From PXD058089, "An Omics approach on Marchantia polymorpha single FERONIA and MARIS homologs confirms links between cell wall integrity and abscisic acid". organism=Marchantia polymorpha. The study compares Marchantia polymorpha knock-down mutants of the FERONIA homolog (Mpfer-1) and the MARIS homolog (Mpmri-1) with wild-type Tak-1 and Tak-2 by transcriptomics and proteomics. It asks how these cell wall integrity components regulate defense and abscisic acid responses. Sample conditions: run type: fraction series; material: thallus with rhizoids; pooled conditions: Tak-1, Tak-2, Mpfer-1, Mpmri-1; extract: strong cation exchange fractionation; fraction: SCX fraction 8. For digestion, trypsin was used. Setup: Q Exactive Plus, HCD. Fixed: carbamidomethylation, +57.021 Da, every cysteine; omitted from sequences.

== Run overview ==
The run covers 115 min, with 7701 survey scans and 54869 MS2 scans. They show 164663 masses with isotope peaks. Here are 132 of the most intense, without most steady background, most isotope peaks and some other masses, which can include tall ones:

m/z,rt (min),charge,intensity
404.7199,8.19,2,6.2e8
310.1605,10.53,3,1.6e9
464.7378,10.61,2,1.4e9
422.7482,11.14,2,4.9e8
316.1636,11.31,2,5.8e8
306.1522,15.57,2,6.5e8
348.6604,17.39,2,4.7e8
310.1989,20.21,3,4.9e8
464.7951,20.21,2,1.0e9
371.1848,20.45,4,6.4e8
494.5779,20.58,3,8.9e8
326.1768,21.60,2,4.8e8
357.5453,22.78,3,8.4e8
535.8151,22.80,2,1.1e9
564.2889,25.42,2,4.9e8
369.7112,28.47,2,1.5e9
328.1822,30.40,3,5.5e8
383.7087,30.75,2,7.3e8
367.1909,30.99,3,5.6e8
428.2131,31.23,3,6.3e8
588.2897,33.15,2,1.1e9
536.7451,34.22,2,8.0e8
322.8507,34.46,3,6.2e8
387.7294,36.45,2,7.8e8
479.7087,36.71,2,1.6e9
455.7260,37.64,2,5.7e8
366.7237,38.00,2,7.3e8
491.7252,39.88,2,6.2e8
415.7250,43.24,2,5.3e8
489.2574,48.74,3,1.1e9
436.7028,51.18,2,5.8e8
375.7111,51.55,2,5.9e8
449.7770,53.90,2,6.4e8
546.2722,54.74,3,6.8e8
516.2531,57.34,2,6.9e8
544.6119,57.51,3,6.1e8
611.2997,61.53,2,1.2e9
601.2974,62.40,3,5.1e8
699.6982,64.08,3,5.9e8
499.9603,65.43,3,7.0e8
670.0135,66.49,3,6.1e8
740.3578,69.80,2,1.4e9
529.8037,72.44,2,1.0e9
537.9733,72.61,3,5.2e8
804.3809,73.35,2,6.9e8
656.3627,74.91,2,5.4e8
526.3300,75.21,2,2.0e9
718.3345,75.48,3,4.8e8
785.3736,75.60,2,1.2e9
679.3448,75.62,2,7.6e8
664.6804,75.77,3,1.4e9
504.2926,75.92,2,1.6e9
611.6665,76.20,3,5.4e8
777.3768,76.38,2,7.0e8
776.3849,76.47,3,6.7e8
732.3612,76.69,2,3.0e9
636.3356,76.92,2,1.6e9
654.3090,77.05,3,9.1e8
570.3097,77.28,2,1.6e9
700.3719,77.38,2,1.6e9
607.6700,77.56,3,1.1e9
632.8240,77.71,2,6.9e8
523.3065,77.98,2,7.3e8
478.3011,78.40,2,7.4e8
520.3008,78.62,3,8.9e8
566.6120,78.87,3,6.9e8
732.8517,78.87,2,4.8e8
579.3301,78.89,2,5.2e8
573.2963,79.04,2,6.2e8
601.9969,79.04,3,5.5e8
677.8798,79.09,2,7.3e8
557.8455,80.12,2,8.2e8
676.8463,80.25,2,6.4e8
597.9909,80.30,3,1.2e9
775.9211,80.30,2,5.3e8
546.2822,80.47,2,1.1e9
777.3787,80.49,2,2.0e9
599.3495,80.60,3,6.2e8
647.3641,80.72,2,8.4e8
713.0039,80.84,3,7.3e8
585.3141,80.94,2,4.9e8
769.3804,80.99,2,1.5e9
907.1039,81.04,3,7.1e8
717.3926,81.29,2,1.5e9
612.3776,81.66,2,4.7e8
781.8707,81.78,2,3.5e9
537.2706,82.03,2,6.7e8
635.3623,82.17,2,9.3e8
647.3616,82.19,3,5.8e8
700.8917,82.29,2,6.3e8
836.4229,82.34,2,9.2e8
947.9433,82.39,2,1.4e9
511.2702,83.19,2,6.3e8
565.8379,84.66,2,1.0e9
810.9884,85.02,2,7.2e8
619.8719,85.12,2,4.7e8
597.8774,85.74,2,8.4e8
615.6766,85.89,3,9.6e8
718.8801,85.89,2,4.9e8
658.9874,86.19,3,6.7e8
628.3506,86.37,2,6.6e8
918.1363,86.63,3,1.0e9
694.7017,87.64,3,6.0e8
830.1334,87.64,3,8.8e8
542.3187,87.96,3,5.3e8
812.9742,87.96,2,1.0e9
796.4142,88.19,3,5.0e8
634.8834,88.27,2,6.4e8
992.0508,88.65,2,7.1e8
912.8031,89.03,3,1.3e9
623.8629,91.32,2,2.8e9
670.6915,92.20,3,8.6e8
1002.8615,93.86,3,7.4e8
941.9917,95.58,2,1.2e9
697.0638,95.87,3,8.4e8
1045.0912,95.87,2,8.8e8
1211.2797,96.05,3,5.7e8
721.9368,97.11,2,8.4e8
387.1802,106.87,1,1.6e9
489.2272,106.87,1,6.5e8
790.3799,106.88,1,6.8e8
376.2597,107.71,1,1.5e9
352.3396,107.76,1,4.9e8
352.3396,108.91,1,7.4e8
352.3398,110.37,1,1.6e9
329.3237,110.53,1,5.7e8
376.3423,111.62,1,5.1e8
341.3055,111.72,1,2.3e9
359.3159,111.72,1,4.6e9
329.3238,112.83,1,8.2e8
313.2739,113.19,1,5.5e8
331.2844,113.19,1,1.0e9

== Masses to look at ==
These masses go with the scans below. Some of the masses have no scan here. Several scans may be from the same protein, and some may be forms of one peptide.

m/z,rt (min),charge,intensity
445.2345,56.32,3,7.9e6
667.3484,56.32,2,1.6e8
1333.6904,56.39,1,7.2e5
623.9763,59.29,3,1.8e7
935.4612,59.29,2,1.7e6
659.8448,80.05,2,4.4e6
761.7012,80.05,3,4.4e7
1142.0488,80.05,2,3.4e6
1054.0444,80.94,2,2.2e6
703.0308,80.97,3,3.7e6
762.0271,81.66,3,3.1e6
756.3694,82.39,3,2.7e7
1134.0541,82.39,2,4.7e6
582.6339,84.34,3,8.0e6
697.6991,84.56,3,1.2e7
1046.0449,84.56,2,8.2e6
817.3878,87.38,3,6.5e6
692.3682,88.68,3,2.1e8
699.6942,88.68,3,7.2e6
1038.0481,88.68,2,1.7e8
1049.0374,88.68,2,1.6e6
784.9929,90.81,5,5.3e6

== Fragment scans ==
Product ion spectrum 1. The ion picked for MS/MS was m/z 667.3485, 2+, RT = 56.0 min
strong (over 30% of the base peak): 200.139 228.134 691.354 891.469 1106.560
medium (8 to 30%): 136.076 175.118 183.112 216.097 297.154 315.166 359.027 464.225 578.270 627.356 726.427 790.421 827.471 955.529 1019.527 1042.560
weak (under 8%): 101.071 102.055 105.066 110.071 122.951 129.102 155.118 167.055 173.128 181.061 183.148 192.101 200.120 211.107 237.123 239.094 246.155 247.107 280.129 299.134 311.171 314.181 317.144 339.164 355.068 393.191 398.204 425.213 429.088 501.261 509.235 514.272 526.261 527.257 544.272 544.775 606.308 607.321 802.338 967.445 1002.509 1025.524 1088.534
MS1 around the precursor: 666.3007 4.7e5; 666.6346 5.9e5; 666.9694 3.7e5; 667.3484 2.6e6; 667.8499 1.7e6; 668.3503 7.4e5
Possible peptides:
1. NLSQTVLNAM[Oxidation]AR	very strong
Fragment matches: 200.139 = a2 | 228.134 = b2 | 691.354 = y6 | 891.469 = y8 | 1106.560 = y10 | 790.421 = y7 | 1042.560 = y10-CH4SO | 578.270 = y5 | 827.471 = y8-CH4SO | 627.356 = y6-CH4SO | 1019.527 = y9 | 216.097 = internal SQ | 955.529 = y9-CH4SO | 726.427 = y7-CH4SO | 297.154 = b3-H2O | 464.225 = y4 | 175.118 = y1 | 315.166 = b3 | 544.775 = y10-H2O(2+) | 211.107 = b2-NH3 | 317.144 = internal SQT | 514.272 = y5-CH4SO | 299.134 = internal SQT-H2O | 526.261 = b5-H2O | 246.155 = y2 | 101.071 = immonium Q | 1088.534 = b10 | 393.191 = y3 | 501.261 = y9-H2O(2+) | 544.272 = b5 | 1002.509 = y9-NH3 | 425.213 = b4-H2O

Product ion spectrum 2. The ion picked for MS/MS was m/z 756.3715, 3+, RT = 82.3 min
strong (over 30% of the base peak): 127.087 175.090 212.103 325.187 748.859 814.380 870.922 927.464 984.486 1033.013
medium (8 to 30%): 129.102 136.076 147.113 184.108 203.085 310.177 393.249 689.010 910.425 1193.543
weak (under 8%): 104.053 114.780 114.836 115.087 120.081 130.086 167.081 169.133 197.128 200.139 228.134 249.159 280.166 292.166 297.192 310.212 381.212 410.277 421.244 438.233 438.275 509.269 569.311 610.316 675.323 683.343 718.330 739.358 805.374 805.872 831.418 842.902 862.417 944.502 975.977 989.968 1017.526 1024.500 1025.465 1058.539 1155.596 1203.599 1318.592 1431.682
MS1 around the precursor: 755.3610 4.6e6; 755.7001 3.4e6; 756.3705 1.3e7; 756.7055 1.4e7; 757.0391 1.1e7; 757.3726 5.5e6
Possible peptides:
1. AMPNILMFRPADGNETAGAYK	very strong
Fragment matches: 212.103 = internal PN | 870.922 = y16(2+) | 814.380 = y15(2+) | 1033.013 = y19(2+) | 175.090 = a2 | 325.187 = internal PNI | 927.464 = y17(2+) | 984.486 = y18(2+) | 748.859 = y14(2+) | 689.010 = y19(3+) | 310.177 = y2 | 136.076 = immonium Y | 147.113 = y1 | 910.425 = y9 | 203.085 = b2 | 129.102 = y1-H2O | 184.108 = internal PN-CO | 1193.543 = y12 | 610.316 = y6 | 675.323 = y13(2+) | 438.233 = y4 | 130.086 = y1-NH3 | 509.269 = y5 | 200.139 = internal NI-CO | 381.212 = y3 | 104.053 = immonium M | 120.081 = immonium F | 228.134 = internal NI | 1024.500 = y19-NH3(2+) | 805.872 = y15-NH3(2+) | 292.166 = y2-H2O | 975.977 = y18-NH3(2+) | 569.311 = internal PNILM | 805.374 = y15-H2O(2+) | 739.358 = y7

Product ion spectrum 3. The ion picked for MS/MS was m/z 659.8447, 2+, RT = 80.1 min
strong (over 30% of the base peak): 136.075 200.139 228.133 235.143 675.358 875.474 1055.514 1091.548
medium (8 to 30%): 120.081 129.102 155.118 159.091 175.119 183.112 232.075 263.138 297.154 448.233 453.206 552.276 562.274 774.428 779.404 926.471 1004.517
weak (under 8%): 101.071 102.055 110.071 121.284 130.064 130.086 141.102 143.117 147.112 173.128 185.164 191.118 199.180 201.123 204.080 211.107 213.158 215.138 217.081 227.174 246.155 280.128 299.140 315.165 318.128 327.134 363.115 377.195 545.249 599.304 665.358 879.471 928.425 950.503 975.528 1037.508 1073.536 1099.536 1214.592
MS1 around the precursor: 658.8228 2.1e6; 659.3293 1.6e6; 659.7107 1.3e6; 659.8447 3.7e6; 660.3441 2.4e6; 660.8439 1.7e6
Against scan 1, this peptide measures about 15.01 Da lighter. Recurring here: that scan's b2, b3, y1 and y2. Moved by the same mass: that scan's y9 to 1004.517, y10 to 1091.548.
Possible peptides:
1. NLSQ[Deamidated]TVLNAMAR	very strong
Fragment matches: 200.139 = a2 | 1091.548 = y10 | 228.133 = b2 | 675.358 = y6 | 875.474 = y8 | 1055.514 = b10-H2O | 1004.517 = y9 | 175.119 = y1 | 774.428 = y7 | 562.274 = y5 | 183.112 = internal LS-H2O | 297.154 = b3-H2O | 448.233 = y4 | 201.123 = internal LS | 211.107 = b2-NH3 | 185.164 = internal VL-CO | 315.165 = b3 | 217.081 = internal SQ[Deamidated] | 246.155 = y2 | 213.158 = internal VL | 377.195 = y3 | 318.128 = internal SQ[Deamidated]T | 173.128 = internal LS-CO

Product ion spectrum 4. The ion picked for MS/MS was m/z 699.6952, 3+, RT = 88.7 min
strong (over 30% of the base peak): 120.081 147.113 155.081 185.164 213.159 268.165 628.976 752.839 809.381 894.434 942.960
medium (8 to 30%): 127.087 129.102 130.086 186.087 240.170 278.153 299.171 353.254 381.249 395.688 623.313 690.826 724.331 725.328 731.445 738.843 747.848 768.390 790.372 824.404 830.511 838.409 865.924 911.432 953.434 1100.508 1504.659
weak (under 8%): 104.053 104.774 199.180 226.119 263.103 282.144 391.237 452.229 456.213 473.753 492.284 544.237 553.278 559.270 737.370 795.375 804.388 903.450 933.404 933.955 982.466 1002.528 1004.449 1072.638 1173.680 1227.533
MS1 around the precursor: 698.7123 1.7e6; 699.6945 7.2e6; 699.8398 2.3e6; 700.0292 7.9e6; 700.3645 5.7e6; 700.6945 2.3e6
Possible peptides:
1. VLPGLIGGSADLASSNMTLMK + a sodium ion in place of a proton (+21.982 Da) (site open)	strong
Fragment matches: 942.960 = y19(2+) | 752.839 = y15(2+) | 185.164 = a2 | 268.165 = internal LPG | 628.976 = y19(3+) | 155.081 = internal PG | 809.381 = y16(2+) | 894.434 = y18(2+) | 213.159 = b2 | 147.113 = y1 | 278.153 = y2 | 911.432 = y8 | 865.924 = y17(2+) | 381.249 = internal LPGL | 129.102 = y1-H2O | 127.087 = internal PG-CO | 724.331 = y14(2+) | 130.086 = y1-NH3 | 824.404 = y7 | 1504.659 = y15 | 933.955 = y19-H2O(2+) | 104.053 = immonium M | 391.237 = y3 | 982.466 = y9 | 492.284 = y4 | 737.370 = y6 | 1002.528 = b11

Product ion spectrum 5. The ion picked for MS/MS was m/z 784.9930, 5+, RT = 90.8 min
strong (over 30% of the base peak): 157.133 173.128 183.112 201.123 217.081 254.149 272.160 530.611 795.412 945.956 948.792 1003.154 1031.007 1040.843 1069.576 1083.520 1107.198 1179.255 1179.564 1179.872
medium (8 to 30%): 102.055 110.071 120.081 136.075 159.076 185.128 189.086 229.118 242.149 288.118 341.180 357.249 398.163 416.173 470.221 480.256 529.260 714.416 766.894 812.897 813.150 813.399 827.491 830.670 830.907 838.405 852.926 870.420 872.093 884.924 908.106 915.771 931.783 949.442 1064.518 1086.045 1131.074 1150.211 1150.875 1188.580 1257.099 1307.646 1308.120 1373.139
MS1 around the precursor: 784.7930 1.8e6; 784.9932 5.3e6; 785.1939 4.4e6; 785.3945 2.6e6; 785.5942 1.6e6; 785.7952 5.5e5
Possible peptides:
1. ISALSEAGAIYVMTHDSIGLGEDGPTHQPIEHLASFR via the M+1 peak	very strong
Fragment matches: 254.149 = b3-H2O | 1003.154 = y27(3+) | 1107.198 = y31(3+) | 201.123 = b2 | 272.160 = b3 | 795.412 = y14(2+) | 945.956 = y17(2+) | 1083.520 = y30(3+) | 217.081 = internal SE | 183.112 = b2-H2O | 157.133 = internal AL-CO | 1031.007 = y19(2+) | 1040.843 = y28(3+) | 173.128 = a2 | 1179.564 = y22-H2O(2+) | 1069.576 = y9 | 530.611 = y14(3+) | 948.792 = y26(3+) | 189.086 = internal SE-CO | 185.128 = internal AL | 915.771 = y25(3+) | 852.926 = y15(2+) | 872.093 = y24(3+) | 1188.580 = y22(2+) | 120.081 = immonium F | 838.405 = y23(3+) | 288.118 = internal SEA | 136.075 = immonium Y | 159.076 = internal SA | 1064.518 = y29(3+) | 480.256 = y4 | 1307.646 = y24(2+) | 102.055 = immonium E | 1131.074 = y21(2+) | 1373.139 = y25(2+) | 766.894 = y13(2+) | 1257.099 = y23(2+) | 110.071 = immonium H | 1150.211 = y32(3+) | 242.149 = internal GAI

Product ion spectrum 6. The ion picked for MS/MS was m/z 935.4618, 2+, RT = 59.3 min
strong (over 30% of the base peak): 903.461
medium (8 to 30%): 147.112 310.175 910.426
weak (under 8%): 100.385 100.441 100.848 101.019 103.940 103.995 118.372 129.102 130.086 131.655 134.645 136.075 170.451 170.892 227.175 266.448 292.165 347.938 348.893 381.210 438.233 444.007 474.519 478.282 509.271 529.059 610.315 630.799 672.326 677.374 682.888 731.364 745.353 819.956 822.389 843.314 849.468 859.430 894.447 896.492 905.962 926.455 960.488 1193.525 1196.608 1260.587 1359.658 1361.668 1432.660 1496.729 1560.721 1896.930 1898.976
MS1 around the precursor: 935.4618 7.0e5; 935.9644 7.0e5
Compared with scan 2, the neutral mass is about 397.18 Da lighter. Recurring here: scan 2's y1, y2, y3, y4, y5, y6, y9 and y12.
Possible peptides:
1. ILM[Oxidation]FRPADGNETAGAYK	very strong
Fragment matches: 903.461 = precursor-CH4SO(2+) | 310.175 = y2 | 910.426 = y9 | 147.112 = y1 | 960.488 = b8 | 438.233 = y4 | 129.102 = y1-H2O | 896.492 = b8-CH4SO | 1560.721 = b15 | 1496.729 = y14 | 926.455 = precursor-H2O(2+) | 136.075 = immonium Y | 1432.660 = b13 | 1193.525 = y12 | 130.086 = y1-NH3 | 745.353 = b14(2+) | 672.326 = b12-H2O(2+) | 610.315 = y6 | 381.210 = y3 | 292.165 = y2-H2O | 1260.587 = b11 | 1361.668 = b12 | 677.374 = b5 | 822.389 = y15(2+) | 509.271 = y5 | 630.799 = b11(2+) | 227.175 = b2

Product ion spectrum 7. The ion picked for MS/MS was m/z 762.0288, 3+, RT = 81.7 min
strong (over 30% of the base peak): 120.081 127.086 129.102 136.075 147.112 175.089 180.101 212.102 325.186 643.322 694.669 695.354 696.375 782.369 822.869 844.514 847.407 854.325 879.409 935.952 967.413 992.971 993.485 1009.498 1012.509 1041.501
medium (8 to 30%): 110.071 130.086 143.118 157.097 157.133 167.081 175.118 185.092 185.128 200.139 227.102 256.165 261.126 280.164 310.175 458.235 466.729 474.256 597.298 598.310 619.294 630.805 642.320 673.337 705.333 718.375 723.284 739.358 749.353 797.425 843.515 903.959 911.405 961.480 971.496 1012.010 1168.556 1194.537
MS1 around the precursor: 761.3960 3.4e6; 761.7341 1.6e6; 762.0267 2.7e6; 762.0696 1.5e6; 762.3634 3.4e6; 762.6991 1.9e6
Against scan 2, this peptide measures about 16.97 Da heavier. The peaks in common include scan 2's y1, y2 and y7. Shifted by that mass, divided by the ion's charge: scan 2's y15(2+) to 822.869, y16(2+) to 879.409, y17(2+) to 935.952, y18(2+) to 992.971, y19(2+) to 1041.501.
Possible peptides:
1. AMPNILM[Oxidation]FRPADGN[Deamidated]ETAGAYK	strong
Fragment matches: 694.669 = y19(3+) | 879.409 = y16(2+) | 175.089 = a2 | 1041.501 = y19(2+) | 120.081 = immonium F | 935.952 = y17(2+) | 136.075 = immonium Y | 847.407 = y16-CH4SO(2+) | 822.869 = y15(2+) | 147.112 = y1 | 129.102 = y1-H2O | 325.186 = internal PNI | 1009.498 = y19-CH4SO(2+) | 992.971 = y18(2+) | 749.353 = y14(2+) | 911.405 = y9 | 739.358 = y7 | 310.175 = y2 | 1194.537 = y12 | 130.086 = y1-NH3

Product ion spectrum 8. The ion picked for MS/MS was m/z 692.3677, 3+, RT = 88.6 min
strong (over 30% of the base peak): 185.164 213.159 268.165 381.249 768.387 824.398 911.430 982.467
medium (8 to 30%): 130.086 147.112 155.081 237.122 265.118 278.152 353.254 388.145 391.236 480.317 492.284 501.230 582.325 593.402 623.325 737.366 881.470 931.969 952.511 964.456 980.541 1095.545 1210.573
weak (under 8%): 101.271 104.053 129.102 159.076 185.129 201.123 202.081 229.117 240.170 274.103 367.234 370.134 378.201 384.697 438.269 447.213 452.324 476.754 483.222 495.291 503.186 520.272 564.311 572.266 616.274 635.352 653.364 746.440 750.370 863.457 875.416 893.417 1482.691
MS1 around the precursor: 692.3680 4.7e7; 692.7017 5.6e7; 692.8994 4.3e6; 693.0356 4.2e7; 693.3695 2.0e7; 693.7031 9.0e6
Compared with scan 4, the neutral mass is about 21.98 Da lighter. Shared peaks include that scan's y1, y2, y3, y4, y6, y7, y8 and y9. Moved by the same mass, divided by the ion's charge: scan 4's b11 to 980.541, y15 to 1482.691, y19(2+) to 931.969.
Possible peptides:
1. VLPGLIGGSADLASSNMTLMK	very strong
Fragment matches: 911.430 = y8 | 185.164 = a2 | 982.467 = y9 | 268.165 = internal LPG | 381.249 = internal LPGL | 824.398 = y7 | 213.159 = b2 | 147.112 = y1 | 278.152 = y2 | 737.366 = y6 | 492.284 = y4 | 155.081 = internal PG | 480.317 = b5 | 593.402 = b6 | 391.236 = y3 | 931.969 = y19(2+) | 980.541 = b11 | 623.325 = y5 | 130.086 = y1-NH3 | 964.456 = y9-H2O | 1095.545 = y10 | 1210.573 = y11 | 1482.691 = y15 | 201.123 = internal DL-CO | 129.102 = y1-H2O | 159.076 = internal SA | 893.417 = y8-H2O | 367.234 = b4 | 438.269 = internal PGLIG | 274.103 = internal SAD | 495.291 = internal PGLIGG | 483.222 = y9-NH3(2+) | 104.053 = immonium M | 229.117 = internal DL | 447.213 = y8-H2O(2+) | 202.081 = internal SN | 185.129 = internal LA | 452.324 = a5

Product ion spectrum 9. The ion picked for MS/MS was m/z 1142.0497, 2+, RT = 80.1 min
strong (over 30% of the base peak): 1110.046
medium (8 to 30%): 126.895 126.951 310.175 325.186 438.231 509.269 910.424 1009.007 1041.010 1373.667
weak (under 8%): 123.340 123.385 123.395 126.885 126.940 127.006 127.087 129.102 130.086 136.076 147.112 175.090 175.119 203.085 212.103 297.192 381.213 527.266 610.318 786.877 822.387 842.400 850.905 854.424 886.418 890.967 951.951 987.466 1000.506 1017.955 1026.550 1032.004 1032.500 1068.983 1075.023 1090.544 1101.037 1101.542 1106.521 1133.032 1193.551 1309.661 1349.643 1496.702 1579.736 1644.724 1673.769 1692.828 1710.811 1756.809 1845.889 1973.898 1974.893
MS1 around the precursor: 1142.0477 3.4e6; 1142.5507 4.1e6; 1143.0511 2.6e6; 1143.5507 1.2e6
Compared with scan 7, this peptide measures about 0.98 Da lighter. Recurring here: scan 7's y1 and y2. Shifted by that mass, divided by the ion's charge: scan 7's y9 to 910.424, y12 to 1193.551, y15(2+) to 822.387, y19(2+) to 1041.010.
Possible peptides:
1. AMPNILM[Oxidation]FRPADGNETAGAYK	very strong
Fragment matches: 1110.046 = precursor-CH4SO(2+) | 1041.010 = y19(2+) | 910.424 = y9 | 1009.007 = y19-CH4SO(2+) | 310.175 = y2 | 438.231 = y4 | 1373.667 = b12 | 509.269 = y5 | 325.186 = internal PNI | 212.103 = internal PN | 129.102 = y1-H2O | 1309.661 = b12-CH4SO | 610.318 = y6 | 147.112 = y1 | 1133.032 = precursor-H2O(2+) | 1193.551 = y12 | 1032.500 = y19-NH3(2+) | 381.213 = y3 | 1090.544 = b9 | 527.266 = b5 | 130.086 = y1-NH3 | 136.076 = immonium Y | 1106.521 = y20(2+) | 1026.550 = b9-CH4SO | 1673.769 = b15 | 1974.893 = b19+i | 1692.828 = y16-CH4SO | 987.466 = b19(2+) | 1496.702 = y14 | 1349.643 = y13 | 175.090 = a2 | 1068.983 = b20(2+) | 1756.809 = y16 | 951.951 = b18(2+) | 1579.736 = y15-CH4SO | 822.387 = y15(2+) | 1845.889 = b17 | 203.085 = b2 | 1973.898 = b19 | 1032.004 = y19-H2O(2+)

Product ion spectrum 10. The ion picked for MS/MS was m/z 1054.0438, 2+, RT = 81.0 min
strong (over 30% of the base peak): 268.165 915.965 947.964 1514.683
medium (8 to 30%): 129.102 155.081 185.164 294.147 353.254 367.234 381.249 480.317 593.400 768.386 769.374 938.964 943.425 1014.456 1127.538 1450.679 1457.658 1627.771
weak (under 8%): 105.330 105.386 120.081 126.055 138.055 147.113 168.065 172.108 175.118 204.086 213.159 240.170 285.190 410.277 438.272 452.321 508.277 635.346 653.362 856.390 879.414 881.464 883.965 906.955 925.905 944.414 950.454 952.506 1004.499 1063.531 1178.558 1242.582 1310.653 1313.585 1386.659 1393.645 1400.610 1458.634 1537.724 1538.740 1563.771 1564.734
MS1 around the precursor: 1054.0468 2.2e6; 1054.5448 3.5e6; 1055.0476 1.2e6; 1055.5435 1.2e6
Compared with scan 8, this peptide measures about 31.99 Da heavier. Shared peaks include scan 8's b2, b4, b5, b6 and y1. Moved by the same mass: scan 8's y7 to 856.390, y8 to 943.425, y9 to 1014.456, y10 to 1127.538, y11 to 1242.582.
Possible peptides:
1. VLPGLIGGSADLASSNM[Oxidation]TLM[Oxidation]K	very strong
Fragment matches: 947.964 = y19(2+) | 915.965 = y19-CH4SO(2+) | 268.165 = internal LPG | 1514.683 = y15 | 381.249 = internal LPGL | 480.317 = b5 | 1450.679 = y15-CH4SO | 943.425 = y8 | 155.081 = internal PG | 1014.456 = y9 | 593.400 = b6 | 294.147 = y2 | 1627.771 = y16 | 1457.658 = y14 | 185.164 = a2 | 1127.538 = y10 | 367.234 = b4 | 938.964 = y19-H2O(2+) | 129.102 = y1-H2O | 1242.582 = y11 | 1563.771 = y16-CH4SO | 950.454 = y9-CH4SO | 452.321 = a5 | 1313.585 = y12 | 438.272 = internal PGLIG | 147.113 = y1 | 213.159 = b2 | 508.277 = y4 | 856.390 = y7 | 1004.499 = y20(2+)

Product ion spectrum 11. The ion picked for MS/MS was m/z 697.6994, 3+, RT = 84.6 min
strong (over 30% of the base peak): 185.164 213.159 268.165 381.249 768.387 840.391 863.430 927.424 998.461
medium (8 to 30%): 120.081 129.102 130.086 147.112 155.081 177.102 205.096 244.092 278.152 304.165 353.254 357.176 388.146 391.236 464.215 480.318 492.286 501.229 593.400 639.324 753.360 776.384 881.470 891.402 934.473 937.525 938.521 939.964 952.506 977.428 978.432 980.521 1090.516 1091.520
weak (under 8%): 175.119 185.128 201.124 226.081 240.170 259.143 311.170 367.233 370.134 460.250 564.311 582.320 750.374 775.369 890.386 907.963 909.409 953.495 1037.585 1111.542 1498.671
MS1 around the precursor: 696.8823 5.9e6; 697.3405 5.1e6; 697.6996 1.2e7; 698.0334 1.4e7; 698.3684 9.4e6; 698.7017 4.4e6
Compared with scan 10, the neutral mass is about 16.00 Da lighter. The peaks in common include scan 10's b2, b4, b5, b6 and y1. Moved by the same mass: scan 10's y2 to 278.152, y4 to 492.286, y7 to 840.391, y8 to 927.424, y9 to 998.461.
Possible peptides:
1. VLPGLIGGSADLASSNM[Oxidation]TLMK	very strong
Fragment matches: 927.424 = y8 | 185.164 = a2 | 268.165 = internal LPG | 998.461 = y9 | 381.249 = internal LPGL | 840.391 = y7 | 863.430 = y8-CH4SO | 213.159 = b2 | 147.112 = y1 | 278.152 = y2 | 753.360 = y6 | 480.318 = b5 | 939.964 = y19(2+) | 593.400 = b6 | 130.086 = y1-NH3 | 492.286 = y4 | 129.102 = y1-H2O | 639.324 = y5 | 391.236 = y3 | 464.215 = y8(2+) | 1111.542 = y10 | 907.963 = y19-CH4SO(2+) | 1498.671 = y15 | 909.409 = y8-H2O | 367.233 = b4
Probably mixed in: GFVISDWEGIDR [z=2] - 175.119 = y1 | 205.096 = b2 | 304.165 = b3 | 460.250 = y4 | 775.369 = y6 | 977.428 = y8 | 1090.516 = y9

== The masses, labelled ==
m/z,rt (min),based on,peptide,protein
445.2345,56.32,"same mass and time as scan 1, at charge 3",NLSQTVLNAM[Oxidation]AR,transketolase (A0A176VV86)
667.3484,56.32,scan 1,NLSQTVLNAM[Oxidation]AR,transketolase (A0A176VV86)
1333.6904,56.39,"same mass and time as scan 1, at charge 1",NLSQTVLNAM[Oxidation]AR,transketolase (A0A176VV86)
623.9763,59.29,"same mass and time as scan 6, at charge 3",ILM[Oxidation]FRPADGNETAGAYK,transketolase (A0A176VV86)
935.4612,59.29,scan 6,ILM[Oxidation]FRPADGNETAGAYK,transketolase (A0A176VV86)
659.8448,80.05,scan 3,NLSQ[Deamidated]TVLNAMAR,transketolase (A0A176VV86)
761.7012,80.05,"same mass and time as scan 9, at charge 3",AMPNILM[Oxidation]FRPADGNETAGAYK,transketolase (A0A176VV86)
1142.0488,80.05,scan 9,AMPNILM[Oxidation]FRPADGNETAGAYK,transketolase (A0A176VV86)
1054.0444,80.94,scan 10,VLPGLIGGSADLASSNM[Oxidation]TLM[Oxidation]K,transketolase (A0A176VV86)
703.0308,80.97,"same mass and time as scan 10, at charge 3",VLPGLIGGSADLASSNM[Oxidation]TLM[Oxidation]K,transketolase (A0A176VV86)
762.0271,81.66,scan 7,AMPNILM[Oxidation]FRPADGN[Deamidated]ETAGAYK,transketolase (A0A176VV86)
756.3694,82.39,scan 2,AMPNILMFRPADGNETAGAYK,transketolase (A0A176VV86)
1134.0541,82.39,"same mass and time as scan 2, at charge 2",AMPNILMFRPADGNETAGAYK,transketolase (A0A176VV86)
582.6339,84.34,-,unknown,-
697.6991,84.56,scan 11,VLPGLIGGSADLASSNM[Oxidation]TLMK,transketolase (A0A176VV86)
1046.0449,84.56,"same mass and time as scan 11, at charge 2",VLPGLIGGSADLASSNM[Oxidation]TLMK,transketolase (A0A176VV86)
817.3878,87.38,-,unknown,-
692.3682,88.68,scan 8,VLPGLIGGSADLASSNMTLMK,transketolase (A0A176VV86)
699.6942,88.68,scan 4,VLPGLIGGSADLASSNMTLMK with a sodium ion in place of a proton (+21.982 Da); the site is not settled,transketolase (A0A176VV86)
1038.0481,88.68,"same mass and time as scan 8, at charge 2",VLPGLIGGSADLASSNMTLMK,transketolase (A0A176VV86)
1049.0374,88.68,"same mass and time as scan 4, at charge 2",VLPGLIGGSADLASSNMTLMK + a sodium ion in place of a proton (+21.982 Da) (site open),transketolase (A0A176VV86)
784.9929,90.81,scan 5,ISALSEAGAIYVMTHDSIGLGEDGPTHQPIEHLASFR via the M+1 peak,transketolase (A0A176VV86)

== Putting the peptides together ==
- Scans 1, 2, 3, 4, 5, 6, 7, 8, 9, 10 and 11: 5 peptides of transketolase (AXG93_3340s1130, A0A176VV86). These scans cover residues 571-603 and 661-718 of its 877 residues.